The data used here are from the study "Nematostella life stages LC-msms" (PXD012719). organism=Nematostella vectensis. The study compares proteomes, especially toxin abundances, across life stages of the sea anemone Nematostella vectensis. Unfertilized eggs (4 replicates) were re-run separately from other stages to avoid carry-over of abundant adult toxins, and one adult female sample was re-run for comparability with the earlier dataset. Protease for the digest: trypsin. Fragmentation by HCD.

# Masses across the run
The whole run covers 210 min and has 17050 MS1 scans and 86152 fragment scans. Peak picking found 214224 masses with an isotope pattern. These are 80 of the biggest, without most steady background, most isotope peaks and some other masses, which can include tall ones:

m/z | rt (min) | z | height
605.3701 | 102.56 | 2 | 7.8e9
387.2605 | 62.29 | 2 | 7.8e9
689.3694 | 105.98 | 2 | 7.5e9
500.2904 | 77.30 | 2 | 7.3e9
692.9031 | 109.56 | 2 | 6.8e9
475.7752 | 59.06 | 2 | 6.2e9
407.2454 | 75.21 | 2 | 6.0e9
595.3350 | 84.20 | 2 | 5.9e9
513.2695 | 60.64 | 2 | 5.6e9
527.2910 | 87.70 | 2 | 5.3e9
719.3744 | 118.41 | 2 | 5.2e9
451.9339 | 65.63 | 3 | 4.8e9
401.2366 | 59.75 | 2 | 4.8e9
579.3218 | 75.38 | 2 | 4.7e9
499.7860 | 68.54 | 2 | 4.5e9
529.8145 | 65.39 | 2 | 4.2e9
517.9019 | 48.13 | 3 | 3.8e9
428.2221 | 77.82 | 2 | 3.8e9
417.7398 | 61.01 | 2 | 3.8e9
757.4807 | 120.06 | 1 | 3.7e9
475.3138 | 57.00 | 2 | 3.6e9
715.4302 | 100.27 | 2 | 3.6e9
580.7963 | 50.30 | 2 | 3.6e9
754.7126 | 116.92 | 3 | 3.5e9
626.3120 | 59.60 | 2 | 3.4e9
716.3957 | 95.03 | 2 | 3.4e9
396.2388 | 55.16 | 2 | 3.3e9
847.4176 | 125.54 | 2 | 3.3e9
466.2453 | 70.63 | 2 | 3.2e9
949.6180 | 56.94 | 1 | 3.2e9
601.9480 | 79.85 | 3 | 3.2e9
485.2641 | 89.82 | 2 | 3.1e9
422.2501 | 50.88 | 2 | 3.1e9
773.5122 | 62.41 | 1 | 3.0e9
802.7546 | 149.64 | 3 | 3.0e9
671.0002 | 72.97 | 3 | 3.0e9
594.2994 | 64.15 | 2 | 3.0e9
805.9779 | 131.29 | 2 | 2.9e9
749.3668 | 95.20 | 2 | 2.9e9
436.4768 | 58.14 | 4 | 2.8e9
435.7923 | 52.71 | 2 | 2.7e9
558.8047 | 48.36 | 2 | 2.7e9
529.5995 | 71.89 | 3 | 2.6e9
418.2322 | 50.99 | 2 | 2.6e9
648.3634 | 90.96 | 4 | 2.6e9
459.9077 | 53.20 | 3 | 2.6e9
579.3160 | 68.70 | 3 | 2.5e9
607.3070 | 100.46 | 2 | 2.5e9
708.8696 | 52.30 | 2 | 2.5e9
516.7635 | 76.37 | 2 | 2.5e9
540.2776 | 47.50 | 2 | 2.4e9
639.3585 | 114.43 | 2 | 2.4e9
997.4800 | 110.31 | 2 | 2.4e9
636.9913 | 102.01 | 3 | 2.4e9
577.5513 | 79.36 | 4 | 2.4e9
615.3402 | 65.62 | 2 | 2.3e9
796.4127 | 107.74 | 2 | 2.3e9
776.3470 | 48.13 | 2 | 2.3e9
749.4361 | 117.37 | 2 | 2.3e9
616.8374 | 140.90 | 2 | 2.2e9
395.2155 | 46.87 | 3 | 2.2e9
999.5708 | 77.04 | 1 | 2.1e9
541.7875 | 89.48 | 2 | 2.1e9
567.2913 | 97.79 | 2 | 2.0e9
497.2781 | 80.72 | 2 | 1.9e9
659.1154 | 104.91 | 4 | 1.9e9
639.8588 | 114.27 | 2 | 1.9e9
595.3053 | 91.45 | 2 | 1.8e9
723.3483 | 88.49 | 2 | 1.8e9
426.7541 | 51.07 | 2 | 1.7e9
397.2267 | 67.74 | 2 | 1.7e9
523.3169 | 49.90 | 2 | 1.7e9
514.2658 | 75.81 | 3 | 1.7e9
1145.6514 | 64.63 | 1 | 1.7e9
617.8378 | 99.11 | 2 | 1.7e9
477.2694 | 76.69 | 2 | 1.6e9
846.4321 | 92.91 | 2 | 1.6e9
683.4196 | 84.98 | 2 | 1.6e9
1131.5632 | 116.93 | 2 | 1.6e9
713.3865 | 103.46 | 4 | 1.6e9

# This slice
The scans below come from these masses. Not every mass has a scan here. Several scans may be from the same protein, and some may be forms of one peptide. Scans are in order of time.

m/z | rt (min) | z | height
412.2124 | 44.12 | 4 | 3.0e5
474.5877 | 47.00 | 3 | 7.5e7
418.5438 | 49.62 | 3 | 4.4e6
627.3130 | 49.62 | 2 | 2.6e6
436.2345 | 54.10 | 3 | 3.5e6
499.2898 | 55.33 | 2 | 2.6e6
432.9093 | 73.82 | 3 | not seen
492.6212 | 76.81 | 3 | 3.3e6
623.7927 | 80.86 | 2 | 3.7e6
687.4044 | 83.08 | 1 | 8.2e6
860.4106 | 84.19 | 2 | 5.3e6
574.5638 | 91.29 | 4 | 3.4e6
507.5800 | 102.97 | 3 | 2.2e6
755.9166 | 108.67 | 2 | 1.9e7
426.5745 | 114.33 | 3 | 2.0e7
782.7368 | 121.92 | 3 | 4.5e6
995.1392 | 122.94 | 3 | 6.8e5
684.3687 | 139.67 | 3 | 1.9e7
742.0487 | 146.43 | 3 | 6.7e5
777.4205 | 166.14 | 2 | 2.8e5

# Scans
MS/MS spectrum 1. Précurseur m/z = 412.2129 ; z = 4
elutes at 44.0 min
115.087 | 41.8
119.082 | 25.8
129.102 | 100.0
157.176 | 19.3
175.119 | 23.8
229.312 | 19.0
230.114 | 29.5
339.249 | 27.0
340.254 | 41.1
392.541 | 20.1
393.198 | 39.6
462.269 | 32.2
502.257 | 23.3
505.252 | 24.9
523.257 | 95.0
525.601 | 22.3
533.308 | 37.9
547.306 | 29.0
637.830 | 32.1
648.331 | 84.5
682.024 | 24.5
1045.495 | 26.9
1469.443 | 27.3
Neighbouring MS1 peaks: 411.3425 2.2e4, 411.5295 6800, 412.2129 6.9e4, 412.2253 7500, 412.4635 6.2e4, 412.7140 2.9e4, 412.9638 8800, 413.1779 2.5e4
Matched peaks: 523.257: y9++, 648.331: y6+, 115.087: a2+, 393.198: y7++, 533.308: y5+, 462.269: y4+, 637.830: y11++, 230.114: TQ internal, 1045.495: y9+, 175.119: y1+, 525.601: y14+++
Match: AATQTKPYHDASVTR
Est. probability: 99%

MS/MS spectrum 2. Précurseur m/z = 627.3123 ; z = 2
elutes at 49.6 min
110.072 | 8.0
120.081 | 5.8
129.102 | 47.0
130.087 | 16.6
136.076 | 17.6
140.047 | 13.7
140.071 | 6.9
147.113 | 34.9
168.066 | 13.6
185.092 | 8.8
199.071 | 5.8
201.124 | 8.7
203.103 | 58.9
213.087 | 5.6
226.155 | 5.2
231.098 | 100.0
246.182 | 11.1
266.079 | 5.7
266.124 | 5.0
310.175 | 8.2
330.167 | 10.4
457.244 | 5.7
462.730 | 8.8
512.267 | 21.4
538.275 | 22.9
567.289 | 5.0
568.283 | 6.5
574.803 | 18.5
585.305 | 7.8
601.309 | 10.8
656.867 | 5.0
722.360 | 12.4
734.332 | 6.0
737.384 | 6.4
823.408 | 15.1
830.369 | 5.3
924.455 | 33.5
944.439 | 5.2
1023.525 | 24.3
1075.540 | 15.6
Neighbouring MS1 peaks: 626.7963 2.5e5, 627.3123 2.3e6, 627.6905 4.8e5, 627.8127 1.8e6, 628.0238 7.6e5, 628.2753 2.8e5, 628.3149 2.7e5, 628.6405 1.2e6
Matched peaks: 231.098: b2+, 203.103: a2+, 129.102: y1-H2O+, 147.113: y1+, 924.455: y7+, 1023.525: y8+, 512.267: y8++, 136.076: Imm-Y, 130.087: y1-NH3+, 823.408: y6+, 722.360: y5+, 330.167: b3+, 462.730: y7++, 201.124: VT internal, 310.175: y2+, 110.072: Imm-H, 585.305: y4+, 120.081: Imm-F, 457.244: y3+, 213.087: b2-H2O+, 944.439: b8+, 266.124: HQ internal, 567.289: y4-H2O+
Match: TEVTTHQFYK
Est. probability: 99%

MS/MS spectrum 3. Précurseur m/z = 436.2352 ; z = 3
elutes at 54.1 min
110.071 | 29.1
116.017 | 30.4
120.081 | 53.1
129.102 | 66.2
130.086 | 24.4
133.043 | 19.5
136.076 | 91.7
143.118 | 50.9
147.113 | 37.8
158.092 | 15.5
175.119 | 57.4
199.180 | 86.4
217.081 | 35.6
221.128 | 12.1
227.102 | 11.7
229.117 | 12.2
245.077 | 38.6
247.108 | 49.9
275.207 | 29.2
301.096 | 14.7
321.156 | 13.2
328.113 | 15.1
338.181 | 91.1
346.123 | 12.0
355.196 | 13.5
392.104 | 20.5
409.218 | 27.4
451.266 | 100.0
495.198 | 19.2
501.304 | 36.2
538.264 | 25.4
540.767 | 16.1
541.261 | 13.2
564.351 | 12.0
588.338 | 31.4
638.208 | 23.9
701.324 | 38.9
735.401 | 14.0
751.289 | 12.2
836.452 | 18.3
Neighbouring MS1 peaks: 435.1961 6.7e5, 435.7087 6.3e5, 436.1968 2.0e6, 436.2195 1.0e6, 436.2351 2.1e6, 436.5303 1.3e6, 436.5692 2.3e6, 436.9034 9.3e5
Matched peaks: 199.180: a2+, 129.102: y1-H2O+, 120.081: Imm-F, 147.113: y1+, 501.304: y4+, 588.338: y5+, 275.207: y2+, 130.086: y1-NH3+, 836.452: y7+, 540.767: y9++, 328.113: DET-H2O internal, 735.401: y6+, 355.196: PEK internal, 346.123: DET internal
Match: LIDETFSPEKK
Est. probability: 99%

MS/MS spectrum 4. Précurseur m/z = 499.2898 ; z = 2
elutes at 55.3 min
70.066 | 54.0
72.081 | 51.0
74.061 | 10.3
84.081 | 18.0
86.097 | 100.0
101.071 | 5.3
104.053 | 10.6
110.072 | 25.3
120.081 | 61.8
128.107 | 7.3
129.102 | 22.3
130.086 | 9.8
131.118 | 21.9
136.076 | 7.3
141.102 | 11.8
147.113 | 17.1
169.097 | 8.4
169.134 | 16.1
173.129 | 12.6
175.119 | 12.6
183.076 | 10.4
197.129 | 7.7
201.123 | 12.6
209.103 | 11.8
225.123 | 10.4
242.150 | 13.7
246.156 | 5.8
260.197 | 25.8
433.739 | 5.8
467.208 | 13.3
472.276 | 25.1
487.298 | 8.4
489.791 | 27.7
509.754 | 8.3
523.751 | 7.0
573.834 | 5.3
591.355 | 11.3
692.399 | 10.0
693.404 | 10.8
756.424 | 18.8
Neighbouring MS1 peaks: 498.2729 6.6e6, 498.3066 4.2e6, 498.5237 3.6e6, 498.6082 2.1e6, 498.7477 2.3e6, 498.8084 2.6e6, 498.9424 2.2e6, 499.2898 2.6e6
Matched peaks: 86.097: Imm-L/I, 70.066: Imm-P, 72.081: Imm-V, 260.197: y2+, 472.276: y4+, 129.102: y1-H2O+, 756.424: y7+, 84.081: Imm-K-NH3, 147.113: y1+, 169.134: VP-CO internal, 242.150: b2+, 225.123: b2-NH3+, 130.086: y1-NH3+, 197.129: VP internal, 433.739: y8-H2O++, 101.071: Imm-Q
Match: LQGQVPDLK
Est. probability: 98%

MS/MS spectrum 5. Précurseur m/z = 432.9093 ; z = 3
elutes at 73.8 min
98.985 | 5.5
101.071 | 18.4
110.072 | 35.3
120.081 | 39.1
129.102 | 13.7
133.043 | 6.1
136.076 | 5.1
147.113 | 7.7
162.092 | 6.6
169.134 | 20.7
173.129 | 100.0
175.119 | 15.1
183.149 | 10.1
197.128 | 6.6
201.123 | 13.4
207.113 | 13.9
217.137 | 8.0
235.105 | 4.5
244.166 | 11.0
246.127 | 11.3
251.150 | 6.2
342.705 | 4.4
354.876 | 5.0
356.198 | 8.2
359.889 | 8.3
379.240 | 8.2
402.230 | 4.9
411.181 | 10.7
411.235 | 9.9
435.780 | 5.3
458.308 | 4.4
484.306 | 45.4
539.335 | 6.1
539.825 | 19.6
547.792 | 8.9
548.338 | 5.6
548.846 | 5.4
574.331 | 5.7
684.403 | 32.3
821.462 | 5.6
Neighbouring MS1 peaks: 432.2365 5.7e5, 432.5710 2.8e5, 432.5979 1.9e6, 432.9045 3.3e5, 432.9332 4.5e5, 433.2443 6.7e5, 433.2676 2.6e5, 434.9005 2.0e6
Matched peaks: 120.081: Imm-F, 110.072: Imm-H, 101.071: Imm-Q, 207.113: a2+, 129.102: y1-H2O+, 244.166: y2+, 147.113: y1+, 354.876: y9+++, 235.105: b2+
Match: FSPVLMQHIPK
Est. probability: 55%
Lower-ranked matches: KQRDGQGVPGVR (prob. 10%)
Different peptides fit this precursor.

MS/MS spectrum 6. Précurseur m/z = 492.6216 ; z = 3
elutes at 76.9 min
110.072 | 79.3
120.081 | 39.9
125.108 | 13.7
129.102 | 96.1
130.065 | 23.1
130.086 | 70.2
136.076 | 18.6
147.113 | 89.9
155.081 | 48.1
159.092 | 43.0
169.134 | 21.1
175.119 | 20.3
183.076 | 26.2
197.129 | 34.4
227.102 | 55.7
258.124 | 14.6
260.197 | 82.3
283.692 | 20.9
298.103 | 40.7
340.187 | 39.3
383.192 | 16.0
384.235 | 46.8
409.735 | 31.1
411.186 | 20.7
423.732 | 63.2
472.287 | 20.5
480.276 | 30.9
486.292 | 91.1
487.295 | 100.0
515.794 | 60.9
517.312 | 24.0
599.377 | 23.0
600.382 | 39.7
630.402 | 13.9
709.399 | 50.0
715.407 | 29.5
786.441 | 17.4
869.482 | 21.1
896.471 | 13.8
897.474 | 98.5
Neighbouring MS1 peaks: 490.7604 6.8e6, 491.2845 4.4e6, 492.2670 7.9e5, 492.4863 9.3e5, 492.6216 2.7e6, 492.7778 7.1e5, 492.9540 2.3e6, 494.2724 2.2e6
Matched peaks: 129.102: y1-H2O+, 147.113: y1+, 260.197: y2+, 110.072: Imm-H, 130.086: y1-NH3+, 423.732: b7++, 515.794: b9++, 709.399: b6+, 384.235: b3+, 159.092: Imm-W, 480.276: b8++, 517.312: y4+, 630.402: y5+
Match: LRNPIDHIAWIK
Est. probability: 99%

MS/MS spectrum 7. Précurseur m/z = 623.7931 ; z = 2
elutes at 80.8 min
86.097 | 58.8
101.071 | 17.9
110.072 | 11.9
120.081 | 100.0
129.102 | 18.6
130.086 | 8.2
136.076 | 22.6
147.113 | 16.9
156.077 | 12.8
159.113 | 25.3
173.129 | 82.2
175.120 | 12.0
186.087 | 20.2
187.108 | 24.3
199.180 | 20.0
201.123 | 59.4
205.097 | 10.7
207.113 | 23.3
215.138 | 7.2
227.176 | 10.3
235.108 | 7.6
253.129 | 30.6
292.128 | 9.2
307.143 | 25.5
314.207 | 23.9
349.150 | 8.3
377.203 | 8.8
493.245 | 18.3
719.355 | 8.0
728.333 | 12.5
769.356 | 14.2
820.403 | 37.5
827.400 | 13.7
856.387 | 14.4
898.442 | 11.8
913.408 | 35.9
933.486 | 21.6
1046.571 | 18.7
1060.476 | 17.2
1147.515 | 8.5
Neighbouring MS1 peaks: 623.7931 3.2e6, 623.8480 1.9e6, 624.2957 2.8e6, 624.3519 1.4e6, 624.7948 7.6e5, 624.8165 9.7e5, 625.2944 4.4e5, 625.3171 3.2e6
Matched peaks: 120.081: Imm-F, 913.408: y8+, 307.143: y2+, 159.113: a2+, 187.108: b2+, 129.102: y1-H2O+, 493.245: y4+, 1060.476: y9+, 147.113: y1+, 856.387: y7+, 769.356: y6+, 292.128: SFG internal, 1147.515: y10+, 130.086: y1-NH3+
Match: VSFGSFESVC(+57.02)K
Est. probability: 99%
Likely also present: SILLTNDLTEK (2+, m/z 623.85): 201.123: b2+, 314.207: b3+, 377.203: y3+, 719.355: y6+, 820.403: y7+, 933.486: y8+, 1046.571: y9+

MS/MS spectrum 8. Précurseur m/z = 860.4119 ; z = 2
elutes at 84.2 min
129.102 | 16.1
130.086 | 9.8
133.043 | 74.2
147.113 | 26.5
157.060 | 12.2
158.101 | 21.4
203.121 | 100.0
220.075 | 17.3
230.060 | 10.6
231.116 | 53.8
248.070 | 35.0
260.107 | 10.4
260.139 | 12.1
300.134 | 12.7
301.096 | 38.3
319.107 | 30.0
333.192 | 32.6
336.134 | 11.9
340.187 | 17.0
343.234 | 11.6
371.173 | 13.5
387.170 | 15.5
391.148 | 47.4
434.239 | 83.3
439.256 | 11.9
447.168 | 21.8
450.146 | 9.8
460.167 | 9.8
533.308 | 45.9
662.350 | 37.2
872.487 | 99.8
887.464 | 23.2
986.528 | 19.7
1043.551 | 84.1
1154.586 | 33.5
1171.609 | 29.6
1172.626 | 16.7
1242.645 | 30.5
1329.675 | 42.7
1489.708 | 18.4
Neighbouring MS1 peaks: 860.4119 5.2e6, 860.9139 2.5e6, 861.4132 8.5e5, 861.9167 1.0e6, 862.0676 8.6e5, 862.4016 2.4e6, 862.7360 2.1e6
Matched peaks: 203.121: a2+, 872.487: y7+, 1043.551: y9+, 434.239: y3+, 133.043: Imm-C(cam), 231.116: b2+, 391.148: b3+, 533.308: y4+, 1329.675: y12+, 301.096: C(+57.02)SA-H2O internal, 662.350: y5+, 248.070: C(+57.02)S internal, 1154.586: y10-NH3+, 333.192: y2+, 1242.645: y11+, 319.107: C(+57.02)SA internal, 1171.609: y10+, 147.113: y1+, 447.168: C(+57.02)SAQ internal, 986.528: y8+, 1489.708: y13+, 220.075: C(+57.02)S-CO internal, 340.187: PIE internal, 129.102: y1-H2O+, 439.256: PIEV internal, 230.060: C(+57.02)S-H2O internal, 260.107: VC(+57.02) internal, 130.086: y1-NH3+, 460.167: b4-H2O+
Match: MVC(+57.02)SAQGNPIEVTWK
Est. probability: 99%

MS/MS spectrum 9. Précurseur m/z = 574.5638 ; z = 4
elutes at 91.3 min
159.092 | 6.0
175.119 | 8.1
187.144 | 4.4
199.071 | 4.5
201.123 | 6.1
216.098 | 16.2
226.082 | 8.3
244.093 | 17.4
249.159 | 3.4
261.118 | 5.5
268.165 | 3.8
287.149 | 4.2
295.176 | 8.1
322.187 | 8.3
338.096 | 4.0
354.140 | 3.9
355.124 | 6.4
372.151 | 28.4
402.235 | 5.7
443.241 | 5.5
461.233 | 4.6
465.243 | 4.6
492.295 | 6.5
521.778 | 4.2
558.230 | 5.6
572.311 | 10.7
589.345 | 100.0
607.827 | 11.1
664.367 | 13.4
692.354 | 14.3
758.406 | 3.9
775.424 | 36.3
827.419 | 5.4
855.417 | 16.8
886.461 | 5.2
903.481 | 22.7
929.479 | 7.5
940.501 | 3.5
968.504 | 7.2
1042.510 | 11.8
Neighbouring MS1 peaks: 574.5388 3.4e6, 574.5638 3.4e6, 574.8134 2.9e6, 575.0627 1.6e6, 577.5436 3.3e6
Matched peaks: 855.417: b7+, 692.354: b6+, 664.367: y13++, 607.827: y12++, 572.311: y11++, 929.479: y9+, 968.504: b8+, 201.123: y2-NH3+, 402.235: y4+, 443.241: y13+++, 827.419: a7+, 465.243: y9++, 521.778: y10++, 758.406: y7+, 940.501: a8+
Match: MRYVAAYLLATLGNNKNPSAK
Est. probability: 90%

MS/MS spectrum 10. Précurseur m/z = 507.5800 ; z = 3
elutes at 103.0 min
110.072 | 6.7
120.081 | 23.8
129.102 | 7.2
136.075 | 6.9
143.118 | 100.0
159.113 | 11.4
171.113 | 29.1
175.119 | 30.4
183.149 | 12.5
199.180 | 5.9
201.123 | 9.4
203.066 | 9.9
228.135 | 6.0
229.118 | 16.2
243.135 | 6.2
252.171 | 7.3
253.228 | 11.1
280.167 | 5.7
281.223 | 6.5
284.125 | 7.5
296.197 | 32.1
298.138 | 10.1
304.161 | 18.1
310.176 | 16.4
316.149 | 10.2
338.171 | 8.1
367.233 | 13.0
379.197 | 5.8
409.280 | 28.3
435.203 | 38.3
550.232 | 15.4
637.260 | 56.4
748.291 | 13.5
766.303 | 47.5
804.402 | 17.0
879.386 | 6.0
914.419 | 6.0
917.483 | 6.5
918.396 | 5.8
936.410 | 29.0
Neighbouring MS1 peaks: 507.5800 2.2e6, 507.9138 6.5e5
Matched peaks: 143.118: a2+, 637.260: y5+, 766.303: y6+, 435.203: y3+, 175.119: y1+, 171.113: b2+, 936.410: y8+, 304.161: y2+, 229.118: LD internal, 550.232: y4+, 748.291: y6-H2O+, 316.149: LDS internal, 298.138: LDS-H2O internal, 203.066: DS internal, 201.123: LD-CO internal, 243.135: IE internal, 879.386: y7+, 918.396: y8-H2O+
Match: GILDSVGIESDMER
Est. probability: 99%

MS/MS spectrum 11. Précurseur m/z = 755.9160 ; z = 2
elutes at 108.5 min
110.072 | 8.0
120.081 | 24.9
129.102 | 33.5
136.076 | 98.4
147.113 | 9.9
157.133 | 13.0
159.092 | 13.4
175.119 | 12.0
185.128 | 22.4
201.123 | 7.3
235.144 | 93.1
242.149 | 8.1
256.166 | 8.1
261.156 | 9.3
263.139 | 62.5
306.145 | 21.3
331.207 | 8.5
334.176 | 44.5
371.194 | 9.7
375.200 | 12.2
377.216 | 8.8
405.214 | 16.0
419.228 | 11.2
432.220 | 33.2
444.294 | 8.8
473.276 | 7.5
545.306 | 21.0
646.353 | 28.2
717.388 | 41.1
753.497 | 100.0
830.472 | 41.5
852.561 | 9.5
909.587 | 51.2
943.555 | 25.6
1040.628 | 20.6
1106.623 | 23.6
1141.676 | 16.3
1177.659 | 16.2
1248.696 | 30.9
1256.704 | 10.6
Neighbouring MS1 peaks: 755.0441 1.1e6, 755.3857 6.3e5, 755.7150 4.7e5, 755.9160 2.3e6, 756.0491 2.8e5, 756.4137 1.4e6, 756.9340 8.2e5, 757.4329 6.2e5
Matched peaks: 136.076: Imm-Y, 235.144: a2+, 263.139: b2+, 334.176: b3+, 830.472: y8+, 717.388: y7+, 129.102: y1-H2O+, 432.220: y4+, 1248.696: y12+, 646.353: y6+, 943.555: y9+, 1106.623: y10+, 306.145: AAY internal, 545.306: y5+, 1177.659: y11+, 405.214: b4+, 375.200: y3+, 419.228: AAYL internal, 147.113: y1+, 261.156: y2+, 377.216: a4+, 242.149: VAA internal
Match: YVAAYLLATLGNNK
Est. probability: 99%
Likely also present: LAADTMGVPLVIVGR (2+, m/z 756.43): 175.119: y1+, 185.128: b2+, 256.166: b3+, 331.207: y3+, 371.194: b4+, 444.294: y4+, 753.497: y7+, 909.587: y9+, 1040.628: y10+, 1141.676: y11+, 1256.704: y12+

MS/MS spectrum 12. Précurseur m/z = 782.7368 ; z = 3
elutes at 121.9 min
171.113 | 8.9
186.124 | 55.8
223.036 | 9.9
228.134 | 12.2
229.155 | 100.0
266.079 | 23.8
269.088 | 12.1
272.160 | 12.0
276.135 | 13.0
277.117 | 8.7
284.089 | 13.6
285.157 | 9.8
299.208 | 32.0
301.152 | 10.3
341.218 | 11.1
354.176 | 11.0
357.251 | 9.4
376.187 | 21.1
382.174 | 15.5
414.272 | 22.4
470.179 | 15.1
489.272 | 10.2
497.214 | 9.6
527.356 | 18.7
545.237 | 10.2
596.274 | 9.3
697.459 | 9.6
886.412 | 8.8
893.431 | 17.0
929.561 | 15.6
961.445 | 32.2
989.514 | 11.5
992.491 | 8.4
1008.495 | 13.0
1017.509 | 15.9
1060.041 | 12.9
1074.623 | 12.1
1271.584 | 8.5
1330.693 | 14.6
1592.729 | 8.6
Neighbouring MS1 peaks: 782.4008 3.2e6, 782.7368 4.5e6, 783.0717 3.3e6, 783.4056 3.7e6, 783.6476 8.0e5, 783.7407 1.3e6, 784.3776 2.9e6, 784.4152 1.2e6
Matched peaks: 229.155: y2+, 299.208: IGK internal, 414.272: y4+, 376.187: VFE internal, 527.356: y5+, 382.174: b5-NH3+, 228.134: b3+, 1074.623: y10+, 272.160: TGI internal, 341.218: GIIG internal, 545.237: b6-NH3+, 285.157: b4+, 697.459: y7+, 497.214: PFHD internal, 357.251: y3+, 1271.584: b12+
Match: GGIGNYNPFHDVFETGIIGKPI as its M+1 isotope
Est. probability: 90%

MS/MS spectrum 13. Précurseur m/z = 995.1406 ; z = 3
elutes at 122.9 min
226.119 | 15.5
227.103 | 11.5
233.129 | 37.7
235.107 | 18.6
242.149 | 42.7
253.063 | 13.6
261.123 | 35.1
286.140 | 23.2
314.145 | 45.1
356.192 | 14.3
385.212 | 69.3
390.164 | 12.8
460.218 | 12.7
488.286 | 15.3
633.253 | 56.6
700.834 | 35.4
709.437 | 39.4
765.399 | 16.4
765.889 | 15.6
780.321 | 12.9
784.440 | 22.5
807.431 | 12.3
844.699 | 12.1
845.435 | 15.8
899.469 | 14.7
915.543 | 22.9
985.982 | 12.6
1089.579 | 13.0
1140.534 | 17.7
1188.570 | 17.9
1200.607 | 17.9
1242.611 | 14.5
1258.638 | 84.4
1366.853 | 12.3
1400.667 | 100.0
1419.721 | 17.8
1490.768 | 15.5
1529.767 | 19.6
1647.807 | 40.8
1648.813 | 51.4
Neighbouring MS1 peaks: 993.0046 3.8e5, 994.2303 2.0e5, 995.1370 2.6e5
Matched peaks: 1258.638: y10+, 633.253: PESGFD internal, 1648.813: y13+ isotope, 314.145: QNA internal, 242.149: b2+, 1647.807: y13+, 784.440: y6+, 1140.534: y19++, 899.469: y7+, 356.192: b3+, 390.164: PYE internal
Match: IQNAQFPESGFDPYEPYVDFFTNKK as its M+2 isotope
Est. probability: 90%

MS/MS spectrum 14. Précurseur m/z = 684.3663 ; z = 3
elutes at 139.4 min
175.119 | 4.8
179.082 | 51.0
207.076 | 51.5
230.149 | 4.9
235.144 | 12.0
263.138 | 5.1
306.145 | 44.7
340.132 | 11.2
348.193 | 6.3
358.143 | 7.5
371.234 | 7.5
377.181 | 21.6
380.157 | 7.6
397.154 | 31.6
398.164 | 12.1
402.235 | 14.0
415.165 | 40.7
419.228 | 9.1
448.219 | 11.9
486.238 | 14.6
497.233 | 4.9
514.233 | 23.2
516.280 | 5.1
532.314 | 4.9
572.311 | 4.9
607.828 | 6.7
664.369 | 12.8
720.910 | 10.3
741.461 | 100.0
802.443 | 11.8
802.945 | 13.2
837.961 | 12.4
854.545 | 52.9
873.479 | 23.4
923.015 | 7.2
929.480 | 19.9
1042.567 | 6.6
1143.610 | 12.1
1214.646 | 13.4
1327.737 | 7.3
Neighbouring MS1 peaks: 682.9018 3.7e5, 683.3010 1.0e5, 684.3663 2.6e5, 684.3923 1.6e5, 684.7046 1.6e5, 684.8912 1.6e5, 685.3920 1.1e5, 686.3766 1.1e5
Compared with scan 9, this peptide measures about 244.15 Da lighter. Recurring here: that scan's y4+, y9+, y11++, y12++ and y13++.
Matched peaks: 207.076: b1+, 179.082: a1+, 306.145: b2+, 873.479: y17++, 377.181: b3+, 929.480: y9+, 402.235: y4+, 1214.646: y12+, 802.945: y15++ isotope, 664.369: y13++, 837.961: y16++, 1143.610: y11+, 448.219: b4+, 802.443: y15++, 720.910: y14++, 419.228: AAYL internal, 1327.737: y13+, 923.015: y18++, 607.828: y12++, 1042.567: y10+, 348.193: AYL internal, 516.280: y5+, 572.311: y11++
Match: (+43.01)-YVAAYLLATLGNNKNPSAK
Est. probability: 85%

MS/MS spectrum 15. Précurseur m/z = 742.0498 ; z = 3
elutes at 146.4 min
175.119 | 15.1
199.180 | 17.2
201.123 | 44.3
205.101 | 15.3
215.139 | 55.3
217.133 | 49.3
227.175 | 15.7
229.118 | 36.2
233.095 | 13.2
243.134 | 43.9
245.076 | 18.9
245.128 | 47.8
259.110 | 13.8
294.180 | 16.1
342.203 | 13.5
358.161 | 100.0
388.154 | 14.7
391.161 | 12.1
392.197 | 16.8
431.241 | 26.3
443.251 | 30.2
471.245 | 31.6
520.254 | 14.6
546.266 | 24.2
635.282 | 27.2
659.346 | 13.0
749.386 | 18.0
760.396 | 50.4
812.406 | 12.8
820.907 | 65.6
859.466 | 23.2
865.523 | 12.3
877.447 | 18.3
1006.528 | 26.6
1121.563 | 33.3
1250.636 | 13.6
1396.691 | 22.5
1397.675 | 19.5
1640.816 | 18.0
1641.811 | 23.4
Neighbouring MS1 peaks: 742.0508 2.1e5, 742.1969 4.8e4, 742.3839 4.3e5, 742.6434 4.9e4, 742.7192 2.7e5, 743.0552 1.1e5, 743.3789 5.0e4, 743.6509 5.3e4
Matched peaks: 358.161: b3+, 820.907: y13++, 215.139: a2+, 760.396: y6+, 217.133: PF-CO internal, 245.128: PF internal, 201.123: VT internal, 243.134: b2+, 229.118: DI internal, 1121.563: y9+, 471.245: b4+, 443.251: a4+, 635.282: PFFQD internal, 1006.528: y8+, 431.241: y3+, 546.266: y4+, 1641.811: y13+ isotope, 859.466: y7+, 1396.691: y11+, 245.076: ED internal, 877.447: y14++, 1640.816: y13+, 199.180: IL-CO internal, 392.197: PFF internal, 294.180: y2+, 227.175: IL internal, 520.254: PFFQ internal, 342.203: DIL internal, 659.346: y5+, 812.406: y13-NH3++, 391.161: FQD internal
Match: IEDILPFFQDFVTIDHFK
Est. probability: 99%

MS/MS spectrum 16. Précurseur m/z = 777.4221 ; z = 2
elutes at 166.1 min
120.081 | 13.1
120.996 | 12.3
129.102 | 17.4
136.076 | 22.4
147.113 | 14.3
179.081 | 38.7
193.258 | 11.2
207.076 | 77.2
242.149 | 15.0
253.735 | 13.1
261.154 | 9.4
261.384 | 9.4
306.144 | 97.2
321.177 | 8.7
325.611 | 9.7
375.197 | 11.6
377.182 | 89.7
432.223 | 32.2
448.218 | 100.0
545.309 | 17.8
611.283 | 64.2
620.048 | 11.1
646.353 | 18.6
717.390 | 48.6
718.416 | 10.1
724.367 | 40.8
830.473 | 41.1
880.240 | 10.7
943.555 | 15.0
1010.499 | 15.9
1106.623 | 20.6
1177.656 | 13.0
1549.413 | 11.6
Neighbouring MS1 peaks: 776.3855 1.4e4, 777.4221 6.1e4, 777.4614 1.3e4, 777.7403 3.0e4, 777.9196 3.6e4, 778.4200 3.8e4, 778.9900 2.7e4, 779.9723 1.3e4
Relative to scan 11, the neutral mass is about 43.01 Da heavier. Recurring here: scan 11's y4+, y5+, y6+, y7+, y8+, y9+, y10+ and y11+. Shifted by that mass: scan 11's b2+ to 306.144, b3+ to 377.182, b4+ to 448.218.
Matched peaks: 448.218: b4+, 306.144: b2+, 377.182: b3+, 207.076: b1+, 611.283: b5+, 717.390: y7+, 830.473: y8+, 724.367: b6+, 179.081: a1+, 432.223: y4+, 136.076: Imm-Y, 1106.623: y10+, 646.353: y6+, 545.309: y5+, 129.102: y1-H2O+, 242.149: VAA internal, 943.555: y9+, 147.113: y1+, 1177.656: y11+, 375.197: y3+, 261.154: y2+
Match: (+43.01)-YVAAYLLATLGNNK
Est. probability: 90%

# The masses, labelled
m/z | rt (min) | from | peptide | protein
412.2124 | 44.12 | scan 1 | AATQTKPYHDASVTR | Microbial-type PARG catalytic domain-containing protein (A7SB20)
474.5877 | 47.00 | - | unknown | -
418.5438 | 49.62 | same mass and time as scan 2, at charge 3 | TEVTTHQFYK | Ig-like domain-containing protein (A7SPS4)
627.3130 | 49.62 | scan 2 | TEVTTHQFYK | Ig-like domain-containing protein (A7SPS4)
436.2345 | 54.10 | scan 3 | LIDETFSPEKK | Ig-like domain-containing protein (A7SPS4)
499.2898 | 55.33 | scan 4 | LQGQVPDLK | Prefoldin subunit 3 (A7T0Y5)
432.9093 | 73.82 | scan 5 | FSPVLMQHIPK (uncertain) | Vacuolar protein sorting-associated protein 18 homolog (A7RKZ9), if the peptide is right
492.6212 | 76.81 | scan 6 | LRNPIDHIAWIK | Ig-like domain-containing protein (A7SPS4)
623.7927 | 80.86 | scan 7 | VSFGSFESVC(+57.02)K | Microbial-type PARG catalytic domain-containing protein (A7SB20)
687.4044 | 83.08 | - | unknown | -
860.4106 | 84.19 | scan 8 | MVC(+57.02)SAQGNPIEVTWK | Ig-like domain-containing protein (A7SPS4)
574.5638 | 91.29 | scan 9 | MRYVAAYLLATLGNNKNPSAK | Large ribosomal subunit protein P2 (A7RLY2)
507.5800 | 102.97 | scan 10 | GILDSVGIESDMER | Large ribosomal subunit protein P2 (A7RLY2)
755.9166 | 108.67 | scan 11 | YVAAYLLATLGNNK | Large ribosomal subunit protein P2 (A7RLY2)
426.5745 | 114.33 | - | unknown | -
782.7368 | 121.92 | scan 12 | GGIGNYNPFHDVFETGIIGKPI as its M+1 isotope | Microbial-type PARG catalytic domain-containing protein (A7SB20)
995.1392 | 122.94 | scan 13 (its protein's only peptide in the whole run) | IQNAQFPESGFDPYEPYVDFFTNKK as its M+2 isotope | BOP1 N-terminal domain-containing protein (A7SAP6) (rests on one peptide)
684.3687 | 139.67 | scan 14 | (+43.01)-YVAAYLLATLGNNKNPSAK | Large ribosomal subunit protein P2 (A7RLY2)
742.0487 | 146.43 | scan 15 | IEDILPFFQDFVTIDHFK | Vacuolar protein sorting-associated protein 18 homolog (A7RKZ9)
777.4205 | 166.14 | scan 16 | (+43.01)-YVAAYLLATLGNNK | Large ribosomal subunit protein P2 (A7RLY2)

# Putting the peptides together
- Scans 1, 7 and 12: 3 peptides of Microbial-type PARG catalytic domain-containing protein (NEMVEDRAFT_v1g209524, A7SB20). These scans cover residues 68-93 and 305-326 of its 326 residues.
- Scans 2, 3, 6 and 8: 4 peptides of Ig-like domain-containing protein (NEMVEDRAFT_v1g246645, A7SPS4). These scans cover residues 180-191, 195-205, 254-263 and 269-283 of its 426 residues.
- Scans 9, 10, 11, 14 and 16: 4 peptides of Large ribosomal subunit protein P2 (NEMVEDRAFT_v1g160310, A7RLY2). These scans cover residues 1-21 and 25-38 of its 113 residues.